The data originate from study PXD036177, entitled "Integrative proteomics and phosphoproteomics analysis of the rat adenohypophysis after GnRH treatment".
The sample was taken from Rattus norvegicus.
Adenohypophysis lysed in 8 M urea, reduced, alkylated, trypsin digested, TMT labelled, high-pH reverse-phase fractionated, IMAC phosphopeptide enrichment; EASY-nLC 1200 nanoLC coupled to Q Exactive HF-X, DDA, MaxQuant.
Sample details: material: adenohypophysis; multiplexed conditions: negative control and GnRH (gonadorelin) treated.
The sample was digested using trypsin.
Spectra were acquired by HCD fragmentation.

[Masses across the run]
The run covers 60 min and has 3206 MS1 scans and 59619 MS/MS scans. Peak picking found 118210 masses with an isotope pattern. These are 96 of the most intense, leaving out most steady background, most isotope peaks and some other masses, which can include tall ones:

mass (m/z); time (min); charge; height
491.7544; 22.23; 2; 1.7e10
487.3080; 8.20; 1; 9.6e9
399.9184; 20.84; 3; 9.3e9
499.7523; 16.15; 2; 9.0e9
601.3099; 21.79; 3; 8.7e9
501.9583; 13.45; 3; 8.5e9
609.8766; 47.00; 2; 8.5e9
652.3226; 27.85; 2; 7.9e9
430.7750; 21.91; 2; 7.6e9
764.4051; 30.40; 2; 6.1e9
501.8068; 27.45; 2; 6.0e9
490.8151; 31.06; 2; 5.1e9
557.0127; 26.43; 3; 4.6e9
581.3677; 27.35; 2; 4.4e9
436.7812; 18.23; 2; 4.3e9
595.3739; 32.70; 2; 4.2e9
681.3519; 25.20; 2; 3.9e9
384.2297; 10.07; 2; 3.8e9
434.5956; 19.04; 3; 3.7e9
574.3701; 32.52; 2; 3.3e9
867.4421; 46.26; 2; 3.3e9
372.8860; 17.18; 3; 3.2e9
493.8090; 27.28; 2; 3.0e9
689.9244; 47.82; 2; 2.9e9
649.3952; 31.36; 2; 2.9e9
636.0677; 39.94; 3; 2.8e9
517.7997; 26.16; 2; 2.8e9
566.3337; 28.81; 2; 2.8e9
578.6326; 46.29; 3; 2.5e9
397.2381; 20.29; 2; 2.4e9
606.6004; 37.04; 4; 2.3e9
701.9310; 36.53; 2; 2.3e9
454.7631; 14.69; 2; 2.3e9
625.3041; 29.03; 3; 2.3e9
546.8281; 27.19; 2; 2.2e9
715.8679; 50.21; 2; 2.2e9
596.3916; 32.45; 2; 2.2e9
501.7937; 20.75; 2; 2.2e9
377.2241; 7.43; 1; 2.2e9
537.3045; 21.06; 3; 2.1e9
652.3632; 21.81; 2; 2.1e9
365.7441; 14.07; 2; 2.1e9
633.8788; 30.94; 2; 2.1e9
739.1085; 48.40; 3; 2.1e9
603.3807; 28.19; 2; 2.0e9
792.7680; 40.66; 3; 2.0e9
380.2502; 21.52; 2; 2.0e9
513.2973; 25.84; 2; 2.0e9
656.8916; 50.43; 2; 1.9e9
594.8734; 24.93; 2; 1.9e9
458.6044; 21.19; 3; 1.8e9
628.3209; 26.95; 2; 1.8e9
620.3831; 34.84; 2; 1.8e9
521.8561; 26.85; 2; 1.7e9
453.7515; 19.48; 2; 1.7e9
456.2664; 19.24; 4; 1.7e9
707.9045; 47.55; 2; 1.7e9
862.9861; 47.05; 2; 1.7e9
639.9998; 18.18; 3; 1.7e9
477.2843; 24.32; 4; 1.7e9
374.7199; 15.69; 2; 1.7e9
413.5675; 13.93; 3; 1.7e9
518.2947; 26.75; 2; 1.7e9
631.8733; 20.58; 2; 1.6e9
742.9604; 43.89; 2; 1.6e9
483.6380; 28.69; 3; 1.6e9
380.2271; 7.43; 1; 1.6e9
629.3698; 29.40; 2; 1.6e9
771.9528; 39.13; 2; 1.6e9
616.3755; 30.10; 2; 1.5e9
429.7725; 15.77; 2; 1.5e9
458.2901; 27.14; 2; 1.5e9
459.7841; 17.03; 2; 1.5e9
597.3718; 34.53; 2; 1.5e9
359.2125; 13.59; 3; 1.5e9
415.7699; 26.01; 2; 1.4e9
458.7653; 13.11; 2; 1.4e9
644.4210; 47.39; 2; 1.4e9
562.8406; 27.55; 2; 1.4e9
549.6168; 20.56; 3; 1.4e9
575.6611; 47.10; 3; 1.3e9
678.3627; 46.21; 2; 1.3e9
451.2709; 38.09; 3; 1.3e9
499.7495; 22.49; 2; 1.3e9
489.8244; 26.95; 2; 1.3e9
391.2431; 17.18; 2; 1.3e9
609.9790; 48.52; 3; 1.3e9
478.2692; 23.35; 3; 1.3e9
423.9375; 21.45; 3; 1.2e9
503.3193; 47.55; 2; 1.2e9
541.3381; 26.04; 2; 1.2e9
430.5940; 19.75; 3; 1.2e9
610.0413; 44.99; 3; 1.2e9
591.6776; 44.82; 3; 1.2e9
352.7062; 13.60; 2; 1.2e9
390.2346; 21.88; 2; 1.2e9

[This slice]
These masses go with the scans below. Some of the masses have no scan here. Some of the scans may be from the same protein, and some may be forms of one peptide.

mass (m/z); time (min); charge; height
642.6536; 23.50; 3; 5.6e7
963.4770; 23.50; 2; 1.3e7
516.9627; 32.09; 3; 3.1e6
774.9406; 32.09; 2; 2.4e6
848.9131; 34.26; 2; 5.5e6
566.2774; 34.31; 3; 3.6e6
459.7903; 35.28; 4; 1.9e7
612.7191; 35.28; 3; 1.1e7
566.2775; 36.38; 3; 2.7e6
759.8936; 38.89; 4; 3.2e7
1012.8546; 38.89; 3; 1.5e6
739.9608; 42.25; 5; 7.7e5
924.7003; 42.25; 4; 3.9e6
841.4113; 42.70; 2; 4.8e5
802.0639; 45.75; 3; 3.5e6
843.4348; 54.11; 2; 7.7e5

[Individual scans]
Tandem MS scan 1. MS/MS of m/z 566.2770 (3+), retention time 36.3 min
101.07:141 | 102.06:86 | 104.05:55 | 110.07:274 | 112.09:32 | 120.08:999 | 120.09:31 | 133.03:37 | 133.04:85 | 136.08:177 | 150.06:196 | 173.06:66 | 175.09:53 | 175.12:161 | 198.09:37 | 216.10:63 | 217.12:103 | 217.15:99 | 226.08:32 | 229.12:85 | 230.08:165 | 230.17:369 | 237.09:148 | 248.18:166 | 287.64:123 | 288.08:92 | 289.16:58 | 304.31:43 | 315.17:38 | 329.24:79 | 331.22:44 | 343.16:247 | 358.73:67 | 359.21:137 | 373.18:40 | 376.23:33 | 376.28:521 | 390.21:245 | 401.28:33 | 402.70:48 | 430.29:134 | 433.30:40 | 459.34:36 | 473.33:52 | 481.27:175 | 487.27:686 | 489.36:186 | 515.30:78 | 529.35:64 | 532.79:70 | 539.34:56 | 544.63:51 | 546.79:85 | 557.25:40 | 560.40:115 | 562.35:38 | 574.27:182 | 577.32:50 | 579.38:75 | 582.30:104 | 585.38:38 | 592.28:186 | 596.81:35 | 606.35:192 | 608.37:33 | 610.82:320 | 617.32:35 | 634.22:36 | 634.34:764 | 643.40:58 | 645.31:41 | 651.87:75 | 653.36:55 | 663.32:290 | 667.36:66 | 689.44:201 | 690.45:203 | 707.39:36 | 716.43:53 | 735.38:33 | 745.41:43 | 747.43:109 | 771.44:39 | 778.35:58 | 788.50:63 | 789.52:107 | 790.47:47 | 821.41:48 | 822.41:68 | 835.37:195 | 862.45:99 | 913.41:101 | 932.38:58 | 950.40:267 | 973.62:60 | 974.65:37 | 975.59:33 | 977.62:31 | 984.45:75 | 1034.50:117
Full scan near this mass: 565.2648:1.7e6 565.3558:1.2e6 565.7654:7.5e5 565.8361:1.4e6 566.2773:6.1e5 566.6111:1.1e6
Labelled peaks:
175.12 → y1
289.16 → y2
390.21 → y3
592.28 → y4
663.32 → y5
778.35 → y6
835.37 → y7
950.40 → y8
359.21 → b1
487.27 → b2
634.34 → b3
747.43 → b4
862.45 → b5
1034.50 → b7
373.18 → y3-NH3
574.27 → y4-H2O
287.64 → y4-H2O²⁺
645.31 → y5-H2O
932.38 → y8-H2O
617.32 → b3-NH3
331.22 → a1
606.35 → a3
173.06 → internal DG
198.09 → internal TN-H2O
216.10 → internal TN
229.12 → internal LD
288.08 → internal DGD
101.07 → imm(Q)
102.06 → imm(E)
112.09 → imm(R-NH3)
120.08 → imm(F)
230.17 → cleaved tag
Match: (tmt)-EQFLDGDAW(ox)TNR
Match confidence: probable, 90%
Next best: none
Source protein: Calreticulin (Calr, P18418)

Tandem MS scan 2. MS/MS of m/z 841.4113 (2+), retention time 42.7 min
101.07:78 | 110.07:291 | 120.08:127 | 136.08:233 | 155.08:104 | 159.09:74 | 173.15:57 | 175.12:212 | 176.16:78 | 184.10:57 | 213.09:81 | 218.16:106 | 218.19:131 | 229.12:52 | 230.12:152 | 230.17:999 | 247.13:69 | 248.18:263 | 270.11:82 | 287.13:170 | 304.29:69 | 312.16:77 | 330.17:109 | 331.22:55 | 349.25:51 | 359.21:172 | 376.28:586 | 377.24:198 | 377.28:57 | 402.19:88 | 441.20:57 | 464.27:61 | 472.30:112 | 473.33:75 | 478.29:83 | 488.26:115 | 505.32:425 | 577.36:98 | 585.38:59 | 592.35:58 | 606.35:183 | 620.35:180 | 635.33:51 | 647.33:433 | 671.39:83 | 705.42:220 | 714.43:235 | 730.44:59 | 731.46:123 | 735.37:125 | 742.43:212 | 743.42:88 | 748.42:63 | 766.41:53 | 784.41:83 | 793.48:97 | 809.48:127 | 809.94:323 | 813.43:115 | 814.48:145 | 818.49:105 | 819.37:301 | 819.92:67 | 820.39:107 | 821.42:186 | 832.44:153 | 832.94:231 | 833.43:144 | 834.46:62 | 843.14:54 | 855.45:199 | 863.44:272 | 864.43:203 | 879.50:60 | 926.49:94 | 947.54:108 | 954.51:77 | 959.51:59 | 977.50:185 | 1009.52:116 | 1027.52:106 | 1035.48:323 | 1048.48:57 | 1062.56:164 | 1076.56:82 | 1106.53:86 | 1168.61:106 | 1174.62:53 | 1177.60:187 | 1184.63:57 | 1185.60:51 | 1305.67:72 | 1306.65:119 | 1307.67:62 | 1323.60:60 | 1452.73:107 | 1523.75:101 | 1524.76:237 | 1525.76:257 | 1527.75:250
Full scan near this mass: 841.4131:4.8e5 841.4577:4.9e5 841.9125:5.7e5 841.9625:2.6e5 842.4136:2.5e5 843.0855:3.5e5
Labelled peaks:
175.12 → y1
647.33 → y5
819.37 → y7
1323.60 → y11
359.21 → b1
488.26 → b2
635.33 → b3
748.42 → b4
863.44 → b5
1035.48 → b7
1106.53 → b8
331.22 → a1
120.08 → imm(F)
159.09 → imm(W)
230.17 → cleaved tag
Match: (tmt)-EQ(deam)FLDGDAWTNR
Match confidence: probable, 90%
Next best: none
Source protein: Calreticulin (Calr, P18418)

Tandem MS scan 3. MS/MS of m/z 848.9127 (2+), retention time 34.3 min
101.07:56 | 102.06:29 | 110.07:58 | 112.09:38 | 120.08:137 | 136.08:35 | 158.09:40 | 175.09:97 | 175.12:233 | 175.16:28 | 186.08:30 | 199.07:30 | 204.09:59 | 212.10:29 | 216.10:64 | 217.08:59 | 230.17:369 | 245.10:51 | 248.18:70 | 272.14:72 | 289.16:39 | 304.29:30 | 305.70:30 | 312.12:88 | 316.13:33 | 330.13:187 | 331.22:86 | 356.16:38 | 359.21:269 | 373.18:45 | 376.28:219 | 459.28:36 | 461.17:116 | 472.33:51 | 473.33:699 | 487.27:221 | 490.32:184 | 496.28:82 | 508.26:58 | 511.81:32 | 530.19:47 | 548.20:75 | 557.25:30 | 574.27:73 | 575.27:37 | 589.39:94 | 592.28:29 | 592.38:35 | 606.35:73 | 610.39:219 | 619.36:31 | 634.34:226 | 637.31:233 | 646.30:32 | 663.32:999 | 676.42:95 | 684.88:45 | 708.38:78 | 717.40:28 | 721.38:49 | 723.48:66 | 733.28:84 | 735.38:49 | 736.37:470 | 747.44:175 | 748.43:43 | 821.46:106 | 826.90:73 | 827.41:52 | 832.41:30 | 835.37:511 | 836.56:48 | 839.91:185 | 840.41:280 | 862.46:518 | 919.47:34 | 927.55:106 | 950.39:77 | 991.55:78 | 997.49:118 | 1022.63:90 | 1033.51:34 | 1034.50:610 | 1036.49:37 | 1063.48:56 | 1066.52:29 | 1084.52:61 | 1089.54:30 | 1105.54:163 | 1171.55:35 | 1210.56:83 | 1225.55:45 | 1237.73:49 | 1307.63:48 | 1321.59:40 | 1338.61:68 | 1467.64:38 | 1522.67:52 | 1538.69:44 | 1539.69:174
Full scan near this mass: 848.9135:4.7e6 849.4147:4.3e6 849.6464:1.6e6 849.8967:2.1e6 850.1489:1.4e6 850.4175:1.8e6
Same neutral mass as scan 1, at another charge, but 2 min earlier. Shared peaks include that scan's b5, b7, y1, y2, y4, y5, y7 and y8.
Labelled peaks:
175.12 → y1
289.16 → y2
592.28 → y4
663.32 → y5
835.37 → y7
950.39 → y8
1063.48 → y9
1210.56 → y10
1338.61 → y11
359.21 → b1
487.27 → b2
634.34 → b3
862.46 → b5
919.47 → b6
1034.50 → b7
1105.54 → b8
1307.63 → b9
158.09 → y1-NH3
272.14 → y2-NH3
373.18 → y3-NH3
574.27 → y4-H2O
646.30 → y5-NH3
1321.59 → y11-NH3
331.22 → a1
459.28 → a2
606.35 → a3
839.91 → precursor-H2O²⁺
840.41 → precursor-NH3²⁺
216.10 → internal TN
101.07 → imm(Q)
102.06 → imm(E)
112.09 → imm(R-NH3)
120.08 → imm(F)
230.17 → cleaved tag
Match: (tmt)-EQFLDGDAW(ox)TNR
Match confidence: probable, 90%
Next best: none
Source protein: Calreticulin (Calr, P18418)

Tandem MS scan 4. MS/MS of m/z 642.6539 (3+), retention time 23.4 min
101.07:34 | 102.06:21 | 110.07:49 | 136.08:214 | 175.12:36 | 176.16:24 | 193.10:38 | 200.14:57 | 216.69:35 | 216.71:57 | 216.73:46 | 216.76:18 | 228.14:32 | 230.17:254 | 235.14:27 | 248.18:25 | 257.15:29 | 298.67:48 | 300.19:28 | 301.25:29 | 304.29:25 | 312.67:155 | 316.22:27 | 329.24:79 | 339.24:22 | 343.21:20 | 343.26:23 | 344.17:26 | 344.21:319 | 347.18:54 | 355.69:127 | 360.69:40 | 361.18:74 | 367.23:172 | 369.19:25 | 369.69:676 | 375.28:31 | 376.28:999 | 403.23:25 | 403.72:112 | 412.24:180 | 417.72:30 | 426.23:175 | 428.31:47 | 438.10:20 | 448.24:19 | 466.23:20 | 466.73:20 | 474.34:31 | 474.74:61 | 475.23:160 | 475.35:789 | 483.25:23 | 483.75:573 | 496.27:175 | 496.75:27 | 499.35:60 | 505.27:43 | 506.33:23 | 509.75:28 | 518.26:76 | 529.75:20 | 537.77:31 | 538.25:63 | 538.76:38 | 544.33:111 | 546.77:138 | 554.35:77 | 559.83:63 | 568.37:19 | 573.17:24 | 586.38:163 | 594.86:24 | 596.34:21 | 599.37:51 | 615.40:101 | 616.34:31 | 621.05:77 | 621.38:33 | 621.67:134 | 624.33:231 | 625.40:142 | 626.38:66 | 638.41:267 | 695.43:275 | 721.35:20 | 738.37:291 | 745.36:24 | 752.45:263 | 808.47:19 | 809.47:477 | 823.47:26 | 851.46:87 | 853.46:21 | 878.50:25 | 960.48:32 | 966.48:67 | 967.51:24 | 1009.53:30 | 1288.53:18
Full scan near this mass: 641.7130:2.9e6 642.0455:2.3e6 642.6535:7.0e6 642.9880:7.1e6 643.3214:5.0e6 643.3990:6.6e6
Labelled peaks:
376.28 → y1
475.35 → y2
638.41 → y3
695.43 → y4
752.45 → y5
809.47 → y6
538.25 → y8²⁺
367.23 → b1
496.27 → b2
624.33 → b3
312.67 → b3²⁺
738.37 → b4
369.69 → b4²⁺
851.46 → b5
426.23 → b5²⁺
966.48 → b6
483.75 → b6²⁺
1288.53 → b10
621.38 → y3-NH3
721.35 → b4-NH3
360.69 → b4-H2O²⁺
361.18 → b4-NH3²⁺
417.72 → b5-NH3²⁺
474.74 → b6-H2O²⁺
475.23 → b6-NH3²⁺
339.24 → a1
596.34 → a3
823.47 → a5
200.14 → internal NI-CO
228.14 → internal NI
101.07 → imm(Q)
102.06 → imm(E)
110.07 → imm(H)
136.08 → imm(Y)
230.17 → cleaved tag
Match: (tmt)-HEQNIDC(triox)GGGYVK(tmt)
Match confidence: probable, 90%
Next best: none
Source protein: Calreticulin (Calr, P18418)

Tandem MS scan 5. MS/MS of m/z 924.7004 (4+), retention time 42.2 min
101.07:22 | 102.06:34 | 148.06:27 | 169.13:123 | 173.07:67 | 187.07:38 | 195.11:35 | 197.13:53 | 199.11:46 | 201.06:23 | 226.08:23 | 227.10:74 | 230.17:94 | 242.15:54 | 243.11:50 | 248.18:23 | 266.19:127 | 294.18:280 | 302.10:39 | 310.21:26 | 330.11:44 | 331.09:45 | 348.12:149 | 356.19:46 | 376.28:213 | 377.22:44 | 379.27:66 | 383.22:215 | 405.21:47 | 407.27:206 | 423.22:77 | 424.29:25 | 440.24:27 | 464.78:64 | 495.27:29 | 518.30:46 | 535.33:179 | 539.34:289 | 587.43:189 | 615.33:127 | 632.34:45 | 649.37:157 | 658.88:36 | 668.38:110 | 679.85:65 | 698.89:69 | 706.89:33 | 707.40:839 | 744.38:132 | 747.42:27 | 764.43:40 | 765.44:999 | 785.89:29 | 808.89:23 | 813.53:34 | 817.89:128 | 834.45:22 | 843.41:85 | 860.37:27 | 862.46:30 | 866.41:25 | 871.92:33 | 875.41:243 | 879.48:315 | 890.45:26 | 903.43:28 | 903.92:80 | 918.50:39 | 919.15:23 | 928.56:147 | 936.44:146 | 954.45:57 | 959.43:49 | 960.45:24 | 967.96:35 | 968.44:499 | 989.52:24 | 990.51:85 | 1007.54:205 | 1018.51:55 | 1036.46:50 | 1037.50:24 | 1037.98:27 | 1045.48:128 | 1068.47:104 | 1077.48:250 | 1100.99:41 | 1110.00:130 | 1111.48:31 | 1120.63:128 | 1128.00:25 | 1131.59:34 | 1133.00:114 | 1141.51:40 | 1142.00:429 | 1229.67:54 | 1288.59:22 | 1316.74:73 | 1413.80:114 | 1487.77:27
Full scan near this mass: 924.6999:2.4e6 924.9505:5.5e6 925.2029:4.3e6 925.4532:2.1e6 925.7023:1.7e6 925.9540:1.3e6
Labelled peaks:
376.28 → y1
539.34 → y2
668.38 → y3
765.44 → y4
383.22 → y4²⁺
879.48 → y5
440.24 → y5²⁺
1007.54 → y6
1120.63 → y7
1316.74 → y9
658.88 → y9²⁺
1413.80 → y10
707.40 → y10²⁺
587.43 → b1
813.53 → b3
407.27 → b3²⁺
928.56 → b4
464.78 → b4²⁺
1229.67 → b6
615.33 → b6²⁺
679.85 → b7²⁺
744.38 → b8²⁺
817.89 → b9²⁺
875.41 → b10²⁺
903.92 → b11²⁺
968.44 → b12²⁺
1077.48 → b13²⁺
1142.00 → b14²⁺
1288.59 → b17²⁺
747.42 → y4-H2O
862.46 → y5-NH3
989.52 → y6-H2O
990.51 → y6-NH3
495.27 → y6-H2O²⁺
698.89 → y10-NH3²⁺
808.89 → b9-H2O²⁺
866.41 → b10-H2O²⁺
959.43 → b12-H2O²⁺
1068.47 → b13-H2O²⁺
1133.00 → b14-H2O²⁺
169.13 → internal PV-CO
187.07 → internal GE
195.11 → internal PP
197.13 → internal PV
199.11 → internal PE-CO
227.10 → internal PE
242.15 → internal IQ
243.11 → internal QN
294.18 → internal PPV
302.10 → internal DGE
310.21 → internal PVI
330.11 → internal EW(diox)-H2O
348.12 → internal EW(diox)
356.19 → internal IQN
535.33 → internal PPVIQ
649.37 → internal PPVIQN
101.07 → imm(Q)
102.06 → imm(E)
230.17 → cleaved tag
Match: (tmt)-K(tmt)PEDWDEEM(ox)DGEW(diox)EPPVIQNPEYK(tmt)
Match confidence: probable, 90%
Next best: none
Source protein: Calreticulin (Calr, P18418)

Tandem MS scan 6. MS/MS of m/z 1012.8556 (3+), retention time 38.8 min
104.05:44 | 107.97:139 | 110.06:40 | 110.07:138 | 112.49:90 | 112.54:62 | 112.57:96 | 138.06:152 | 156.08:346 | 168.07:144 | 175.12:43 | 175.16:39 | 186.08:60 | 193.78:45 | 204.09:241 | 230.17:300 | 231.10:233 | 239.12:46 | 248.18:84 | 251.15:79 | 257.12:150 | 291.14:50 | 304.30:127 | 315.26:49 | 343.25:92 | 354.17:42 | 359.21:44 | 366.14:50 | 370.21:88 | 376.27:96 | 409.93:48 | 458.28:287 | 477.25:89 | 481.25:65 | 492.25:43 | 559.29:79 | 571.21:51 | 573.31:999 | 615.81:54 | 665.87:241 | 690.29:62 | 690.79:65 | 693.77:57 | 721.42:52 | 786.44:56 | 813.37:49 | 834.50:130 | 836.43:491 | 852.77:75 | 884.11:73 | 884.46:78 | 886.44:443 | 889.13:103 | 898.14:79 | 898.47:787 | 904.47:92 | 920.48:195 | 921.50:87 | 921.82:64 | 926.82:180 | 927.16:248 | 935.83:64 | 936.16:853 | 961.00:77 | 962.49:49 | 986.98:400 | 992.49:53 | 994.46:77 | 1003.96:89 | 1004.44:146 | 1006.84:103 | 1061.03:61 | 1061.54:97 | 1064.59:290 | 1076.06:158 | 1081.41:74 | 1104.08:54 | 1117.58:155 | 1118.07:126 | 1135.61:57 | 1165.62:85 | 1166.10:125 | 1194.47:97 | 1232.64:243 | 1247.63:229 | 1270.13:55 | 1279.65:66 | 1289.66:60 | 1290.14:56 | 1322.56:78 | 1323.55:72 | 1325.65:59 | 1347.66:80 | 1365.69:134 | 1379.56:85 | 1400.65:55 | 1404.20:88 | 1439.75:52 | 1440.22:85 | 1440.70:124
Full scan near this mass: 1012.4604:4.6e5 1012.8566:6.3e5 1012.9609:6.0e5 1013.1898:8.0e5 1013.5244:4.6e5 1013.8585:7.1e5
Labelled peaks:
231.10 → y2
481.25 → y4
354.17 → y6²⁺
1064.59 → y7
1365.69 → y9
1076.06 → y14²⁺
1232.64 → y17²⁺
1290.14 → y18²⁺
1347.66 → y19²⁺
343.25 → b1
458.28 → b2
573.31 → b3
886.44 → b6
665.87 → b8²⁺
836.43 → b11²⁺
986.98 → b13²⁺
1165.62 → b14²⁺
1270.13 → b16-NH3²⁺
315.26 → a1
1006.84 → precursor-H2O³⁺
477.25 → internal PEHI
721.42 → internal K(tmt)PEH
110.07 → imm(H)
230.17 → cleaved tag
Match: (tmt)-IDDPTDSK(tmt)PEDWDK(tmt)PEHIPD
Match confidence: secure, 99%
Next best: none
Source protein: Calreticulin (Calr, P18418)

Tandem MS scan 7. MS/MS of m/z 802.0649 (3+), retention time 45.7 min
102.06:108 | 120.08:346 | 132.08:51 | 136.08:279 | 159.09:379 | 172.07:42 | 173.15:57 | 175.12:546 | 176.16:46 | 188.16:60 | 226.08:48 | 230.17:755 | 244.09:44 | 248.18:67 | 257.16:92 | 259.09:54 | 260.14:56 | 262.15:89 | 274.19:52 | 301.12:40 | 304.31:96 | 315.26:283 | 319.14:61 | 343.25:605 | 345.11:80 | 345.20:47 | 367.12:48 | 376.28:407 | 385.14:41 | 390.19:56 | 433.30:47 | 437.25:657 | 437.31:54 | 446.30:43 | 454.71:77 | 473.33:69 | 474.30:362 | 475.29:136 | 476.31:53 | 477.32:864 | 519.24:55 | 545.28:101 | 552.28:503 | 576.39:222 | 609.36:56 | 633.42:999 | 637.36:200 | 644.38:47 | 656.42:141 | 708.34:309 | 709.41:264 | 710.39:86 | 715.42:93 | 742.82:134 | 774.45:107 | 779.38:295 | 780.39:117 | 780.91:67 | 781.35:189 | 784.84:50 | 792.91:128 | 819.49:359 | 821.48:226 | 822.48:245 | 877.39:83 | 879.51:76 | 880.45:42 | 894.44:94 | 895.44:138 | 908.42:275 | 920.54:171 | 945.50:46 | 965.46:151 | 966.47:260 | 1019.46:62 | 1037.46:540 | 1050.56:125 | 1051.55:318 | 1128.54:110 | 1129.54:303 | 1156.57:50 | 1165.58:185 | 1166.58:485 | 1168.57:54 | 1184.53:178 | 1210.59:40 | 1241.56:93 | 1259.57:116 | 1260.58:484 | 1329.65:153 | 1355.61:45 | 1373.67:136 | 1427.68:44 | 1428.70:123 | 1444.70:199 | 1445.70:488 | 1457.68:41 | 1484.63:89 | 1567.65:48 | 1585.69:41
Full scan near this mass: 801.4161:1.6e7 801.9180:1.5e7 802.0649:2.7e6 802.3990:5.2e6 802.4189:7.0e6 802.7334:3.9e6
Labelled peaks:
376.28 → y1
477.32 → y2
576.39 → y3
633.42 → y4
819.49 → y5
920.54 → y6
345.20 → b1
545.28 → b3
708.34 → b4
779.38 → b5
908.42 → b6
1037.46 → b7
1184.53 → b8
1241.56 → b9
1355.61 → b10
1484.63 → b11
1585.69 → b12
1019.46 → b7-H2O
301.12 → internal GNE
319.14 → internal FGN
102.06 → imm(E)
120.08 → imm(F)
136.08 → imm(Y)
159.09 → imm(W)
230.17 → cleaved tag
Match: (tmt)-DEAYAEEFGNETWGVTK(tmt)
Match confidence: secure, 99%
Next best: none
Source protein: Calreticulin (Calr, P18418)

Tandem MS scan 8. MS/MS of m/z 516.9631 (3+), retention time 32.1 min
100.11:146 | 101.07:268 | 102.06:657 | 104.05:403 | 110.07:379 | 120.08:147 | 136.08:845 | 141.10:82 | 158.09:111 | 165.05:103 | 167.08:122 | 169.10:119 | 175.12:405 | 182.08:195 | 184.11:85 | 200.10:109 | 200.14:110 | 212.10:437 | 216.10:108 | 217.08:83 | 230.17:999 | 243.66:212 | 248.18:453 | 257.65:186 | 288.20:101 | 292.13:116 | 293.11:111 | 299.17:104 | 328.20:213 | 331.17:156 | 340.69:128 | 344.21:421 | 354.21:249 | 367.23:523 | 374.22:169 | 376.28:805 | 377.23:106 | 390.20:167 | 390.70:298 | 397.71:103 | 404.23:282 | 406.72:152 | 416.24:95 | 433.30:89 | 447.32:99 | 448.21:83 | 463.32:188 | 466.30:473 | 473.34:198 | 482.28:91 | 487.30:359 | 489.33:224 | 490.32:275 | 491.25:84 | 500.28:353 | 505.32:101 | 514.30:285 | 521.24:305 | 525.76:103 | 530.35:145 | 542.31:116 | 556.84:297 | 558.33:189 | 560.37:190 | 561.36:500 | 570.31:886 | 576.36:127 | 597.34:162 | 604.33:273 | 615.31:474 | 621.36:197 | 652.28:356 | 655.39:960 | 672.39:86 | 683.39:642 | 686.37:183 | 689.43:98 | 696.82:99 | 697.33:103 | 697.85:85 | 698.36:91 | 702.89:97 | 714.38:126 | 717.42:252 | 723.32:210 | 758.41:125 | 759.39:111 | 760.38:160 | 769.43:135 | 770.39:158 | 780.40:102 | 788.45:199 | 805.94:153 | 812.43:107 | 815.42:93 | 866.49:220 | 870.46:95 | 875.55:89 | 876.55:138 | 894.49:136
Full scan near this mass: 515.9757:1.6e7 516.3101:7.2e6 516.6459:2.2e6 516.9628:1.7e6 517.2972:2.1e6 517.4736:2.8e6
Labelled peaks:
175.12 → y1
374.22 → y3
487.30 → y4
558.33 → y5
655.39 → y6
328.20 → y6²⁺
769.43 → y7
866.49 → y8
344.21 → b1
570.31 → b3
683.39 → b4
894.49 → b6
158.09 → y1-NH3
542.31 → a3
101.07 → imm(Q)
102.06 → imm(E)
230.17 → cleaved tag
Match: (tmt)-NPELPNPAIAQR
Match confidence: secure, 99%
Next best: none
Source protein: SWI/SNF related, matrix associated, actin dependent regulator of chromatin, subfamily a, member 1 (Smarca1, A0A8I5YCJ3)

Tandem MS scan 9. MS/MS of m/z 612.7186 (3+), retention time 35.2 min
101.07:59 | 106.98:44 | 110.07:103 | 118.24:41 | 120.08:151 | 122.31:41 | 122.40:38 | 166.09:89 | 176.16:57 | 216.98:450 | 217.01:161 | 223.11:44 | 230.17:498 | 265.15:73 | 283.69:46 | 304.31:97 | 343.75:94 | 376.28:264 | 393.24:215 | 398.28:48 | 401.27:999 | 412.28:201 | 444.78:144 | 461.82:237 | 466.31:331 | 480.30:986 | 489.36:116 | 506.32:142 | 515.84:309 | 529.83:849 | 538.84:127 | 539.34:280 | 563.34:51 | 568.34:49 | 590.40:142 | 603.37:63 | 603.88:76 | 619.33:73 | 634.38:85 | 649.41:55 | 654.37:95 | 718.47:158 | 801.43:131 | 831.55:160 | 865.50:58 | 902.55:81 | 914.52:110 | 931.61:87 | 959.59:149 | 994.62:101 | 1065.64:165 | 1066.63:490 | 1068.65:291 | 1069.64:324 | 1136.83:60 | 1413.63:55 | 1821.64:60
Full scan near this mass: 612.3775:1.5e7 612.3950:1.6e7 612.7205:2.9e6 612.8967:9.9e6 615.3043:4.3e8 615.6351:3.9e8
Labelled peaks:
376.28 → y1
539.34 → y2
654.37 → y3
801.43 → y4
914.52 → y5
343.75 → b2²⁺
412.28 → b3²⁺
461.82 → b4²⁺
649.41 → b7²⁺
110.07 → imm(H)
120.08 → imm(F)
230.17 → cleaved tag
Match: (tmt)-K(tmt)VHVIFN(deam)YK(tmt)
Match confidence: secure, 99%
Next best: none
Source protein: Calreticulin (Calr, P18418)

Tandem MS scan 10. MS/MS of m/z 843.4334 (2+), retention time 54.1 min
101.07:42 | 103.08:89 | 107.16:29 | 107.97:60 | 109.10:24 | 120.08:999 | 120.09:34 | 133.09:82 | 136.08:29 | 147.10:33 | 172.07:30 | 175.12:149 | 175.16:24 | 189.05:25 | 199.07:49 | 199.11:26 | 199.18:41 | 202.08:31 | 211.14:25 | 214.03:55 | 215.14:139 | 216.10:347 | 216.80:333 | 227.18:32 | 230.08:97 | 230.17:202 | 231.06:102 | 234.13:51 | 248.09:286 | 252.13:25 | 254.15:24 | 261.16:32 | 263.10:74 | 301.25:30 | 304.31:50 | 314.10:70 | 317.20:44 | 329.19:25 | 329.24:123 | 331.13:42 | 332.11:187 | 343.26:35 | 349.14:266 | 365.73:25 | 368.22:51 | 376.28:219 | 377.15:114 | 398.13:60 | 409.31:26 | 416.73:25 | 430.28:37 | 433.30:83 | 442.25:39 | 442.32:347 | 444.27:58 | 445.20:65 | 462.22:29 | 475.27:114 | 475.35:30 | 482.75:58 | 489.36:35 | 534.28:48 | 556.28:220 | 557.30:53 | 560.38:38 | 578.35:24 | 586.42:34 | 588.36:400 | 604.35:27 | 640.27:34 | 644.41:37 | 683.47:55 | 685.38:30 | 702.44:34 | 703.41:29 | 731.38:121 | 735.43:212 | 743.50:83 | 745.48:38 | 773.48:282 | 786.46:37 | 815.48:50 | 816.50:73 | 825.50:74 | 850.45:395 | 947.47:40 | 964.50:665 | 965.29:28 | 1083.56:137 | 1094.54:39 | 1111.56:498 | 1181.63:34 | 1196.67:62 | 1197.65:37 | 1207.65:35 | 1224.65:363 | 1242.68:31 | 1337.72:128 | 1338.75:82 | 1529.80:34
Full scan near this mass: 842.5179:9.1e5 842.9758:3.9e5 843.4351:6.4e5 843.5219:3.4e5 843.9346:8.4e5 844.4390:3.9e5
Labelled peaks:
248.09 → y2
349.14 → y3
462.22 → y4
317.20 → b1
475.27 → b3
588.36 → b4
735.43 → b5
850.45 → b6
964.50 → b7
1111.56 → b8
1224.65 → b9
1337.72 → b10
230.08 → y2-H2O
231.06 → y2-NH3
331.13 → y3-H2O
332.11 → y3-NH3
445.20 → y4-NH3
557.30 → y5-H2O
947.47 → b7-NH3
1094.54 → b8-NH3
199.18 → internal LI-CO
215.14 → internal TI
216.10 → internal TN
227.18 → internal LI
261.16 → internal IF
263.10 → internal FD
377.15 → internal FDN
120.08 → imm(F)
230.17 → cleaved tag
Match: (tmt)-SGTIFDNFLITND
Match confidence: secure, 99%
Next best: none
Source protein: Calreticulin (Calr, P18418)

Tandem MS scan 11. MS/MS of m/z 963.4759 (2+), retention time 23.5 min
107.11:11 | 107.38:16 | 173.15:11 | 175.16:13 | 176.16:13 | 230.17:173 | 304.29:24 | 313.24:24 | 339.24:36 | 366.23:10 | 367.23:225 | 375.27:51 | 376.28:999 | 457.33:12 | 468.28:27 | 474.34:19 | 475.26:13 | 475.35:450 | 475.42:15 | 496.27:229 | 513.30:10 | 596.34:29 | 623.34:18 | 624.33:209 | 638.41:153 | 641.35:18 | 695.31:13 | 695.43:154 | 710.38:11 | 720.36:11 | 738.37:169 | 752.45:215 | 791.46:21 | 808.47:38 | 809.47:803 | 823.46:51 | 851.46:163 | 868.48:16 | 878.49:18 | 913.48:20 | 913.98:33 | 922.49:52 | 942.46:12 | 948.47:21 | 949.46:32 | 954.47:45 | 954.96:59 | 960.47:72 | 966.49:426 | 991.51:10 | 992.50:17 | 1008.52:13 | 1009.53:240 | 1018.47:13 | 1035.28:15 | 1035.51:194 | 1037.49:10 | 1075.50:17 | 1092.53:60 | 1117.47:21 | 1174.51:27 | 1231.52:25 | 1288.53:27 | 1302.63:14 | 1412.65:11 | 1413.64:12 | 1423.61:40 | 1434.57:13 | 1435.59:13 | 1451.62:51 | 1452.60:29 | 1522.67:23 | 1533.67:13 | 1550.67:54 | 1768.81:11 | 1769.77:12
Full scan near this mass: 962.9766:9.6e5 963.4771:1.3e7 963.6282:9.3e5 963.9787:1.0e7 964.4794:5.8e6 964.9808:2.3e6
The same neutral mass as scan 4, in a different charge state and at about the same time. The peaks in common include scan 4's b5, b6, y1, y2, y3, y4, y5 and y6.
Labelled peaks:
376.28 → y1
475.35 → y2
638.41 → y3
695.43 → y4
752.45 → y5
809.47 → y6
960.47 → y7
1075.50 → y8
1302.63 → y10
367.23 → b1
496.27 → b2
624.33 → b3
738.37 → b4
851.46 → b5
966.49 → b6
1174.51 → b8
1231.52 → b9
1451.62 → b11
1550.67 → b12
457.33 → y2-H2O
1413.64 → y11-NH3
720.36 → b4-H2O
948.47 → b6-H2O
949.46 → b6-NH3
1434.57 → b11-NH3
339.24 → a1
468.28 → a2
596.34 → a3
710.38 → a4
823.46 → a5
1423.61 → a11
954.47 → precursor-H2O²⁺
954.96 → precursor-NH3²⁺
230.17 → cleaved tag
Match: (tmt)-HEQNIDC(triox)GGGYVK(tmt)
Match confidence: probable, 90%
Next best: none
Source protein: Calreticulin (Calr, P18418)

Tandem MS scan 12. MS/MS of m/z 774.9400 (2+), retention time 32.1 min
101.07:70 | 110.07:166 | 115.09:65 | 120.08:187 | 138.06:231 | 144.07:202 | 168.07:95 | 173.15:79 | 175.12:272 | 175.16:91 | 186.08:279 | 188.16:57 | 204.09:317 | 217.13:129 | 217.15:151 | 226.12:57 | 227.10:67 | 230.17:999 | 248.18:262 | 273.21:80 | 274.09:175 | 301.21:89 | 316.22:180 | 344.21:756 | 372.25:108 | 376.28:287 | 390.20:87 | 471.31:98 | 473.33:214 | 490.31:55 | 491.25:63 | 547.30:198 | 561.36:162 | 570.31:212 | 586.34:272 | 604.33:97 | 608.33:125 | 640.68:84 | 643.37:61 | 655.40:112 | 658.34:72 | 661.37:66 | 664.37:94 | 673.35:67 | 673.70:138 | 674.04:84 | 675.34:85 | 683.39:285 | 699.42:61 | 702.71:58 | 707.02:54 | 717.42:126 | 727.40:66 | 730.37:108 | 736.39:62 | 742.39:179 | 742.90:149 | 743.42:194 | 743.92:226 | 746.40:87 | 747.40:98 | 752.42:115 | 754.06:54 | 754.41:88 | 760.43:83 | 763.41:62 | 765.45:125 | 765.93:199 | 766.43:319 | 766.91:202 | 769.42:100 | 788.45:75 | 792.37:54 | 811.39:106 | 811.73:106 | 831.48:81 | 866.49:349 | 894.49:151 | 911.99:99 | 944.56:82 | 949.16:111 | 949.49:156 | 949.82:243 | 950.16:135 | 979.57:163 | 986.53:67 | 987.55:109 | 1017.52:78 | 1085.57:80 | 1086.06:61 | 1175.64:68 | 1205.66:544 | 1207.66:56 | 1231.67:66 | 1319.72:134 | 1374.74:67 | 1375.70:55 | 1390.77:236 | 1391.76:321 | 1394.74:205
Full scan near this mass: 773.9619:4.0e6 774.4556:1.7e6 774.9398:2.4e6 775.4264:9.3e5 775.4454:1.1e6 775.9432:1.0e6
Same neutral mass as scan 8, at another charge and at about the same time. Recurring here: scan 8's b1, b3, b4, b6, y1, y6 and y8.
Labelled peaks:
175.12 → y1
655.40 → y6
866.49 → y8
979.57 → y9
1205.66 → y11
344.21 → b1
570.31 → b3
683.39 → b4
894.49 → b6
1374.74 → b11
763.41 → b5-NH3
316.22 → a1
765.93 → precursor-H2O²⁺
766.43 → precursor-NH3²⁺
101.07 → imm(Q)
230.17 → cleaved tag
Match: (tmt)-NPELPNPAIAQR
Match confidence: secure, 99%
Next best: none
Source protein: SWI/SNF related, matrix associated, actin dependent regulator of chromatin, subfamily a, member 1 (Smarca1, A0A8I5YCJ3)

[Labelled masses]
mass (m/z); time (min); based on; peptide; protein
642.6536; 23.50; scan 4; (tmt)-HEQNIDC(triox)GGGYVK(tmt); Calr
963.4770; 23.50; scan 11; (tmt)-HEQNIDC(triox)GGGYVK(tmt); Calr
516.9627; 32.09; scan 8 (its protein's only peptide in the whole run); (tmt)-NPELPNPAIAQR; Smarca1 (rests on one peptide)
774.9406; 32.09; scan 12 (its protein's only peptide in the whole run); (tmt)-NPELPNPAIAQR; Smarca1 (rests on one peptide)
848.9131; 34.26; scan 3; (tmt)-EQFLDGDAW(ox)TNR; Calr
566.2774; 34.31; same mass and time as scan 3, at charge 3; (tmt)-EQFLDGDAW(ox)TNR; Calr
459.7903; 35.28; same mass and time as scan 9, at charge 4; (tmt)-K(tmt)VHVIFN(deam)YK(tmt); Calr
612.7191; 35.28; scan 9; (tmt)-K(tmt)VHVIFN(deam)YK(tmt); Calr
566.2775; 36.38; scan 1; (tmt)-EQFLDGDAW(ox)TNR; Calr
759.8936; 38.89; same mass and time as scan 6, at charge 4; (tmt)-IDDPTDSK(tmt)PEDWDK(tmt)PEHIPD; Calr
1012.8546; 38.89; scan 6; (tmt)-IDDPTDSK(tmt)PEDWDK(tmt)PEHIPD; Calr
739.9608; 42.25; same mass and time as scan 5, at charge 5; (tmt)-K(tmt)PEDWDEEM(ox)DGEW(diox)EPPVIQNPEYK(tmt); Calr
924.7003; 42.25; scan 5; (tmt)-K(tmt)PEDWDEEM(ox)DGEW(diox)EPPVIQNPEYK(tmt); Calr
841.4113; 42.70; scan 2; (tmt)-EQ(deam)FLDGDAWTNR; Calr
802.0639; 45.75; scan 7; (tmt)-DEAYAEEFGNETWGVTK(tmt); Calr
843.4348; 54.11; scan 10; (tmt)-SGTIFDNFLITND; Calr

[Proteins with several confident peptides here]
- Scans 1, 2, 3, 4, 5, 6, 7, 9, 10 and 11: 7 peptides of Calreticulin (Calr, P18418). These scans cover residues 25-36, 99-111, 143-151, 225-244, 249-272 and 323-351 of its 416 residues.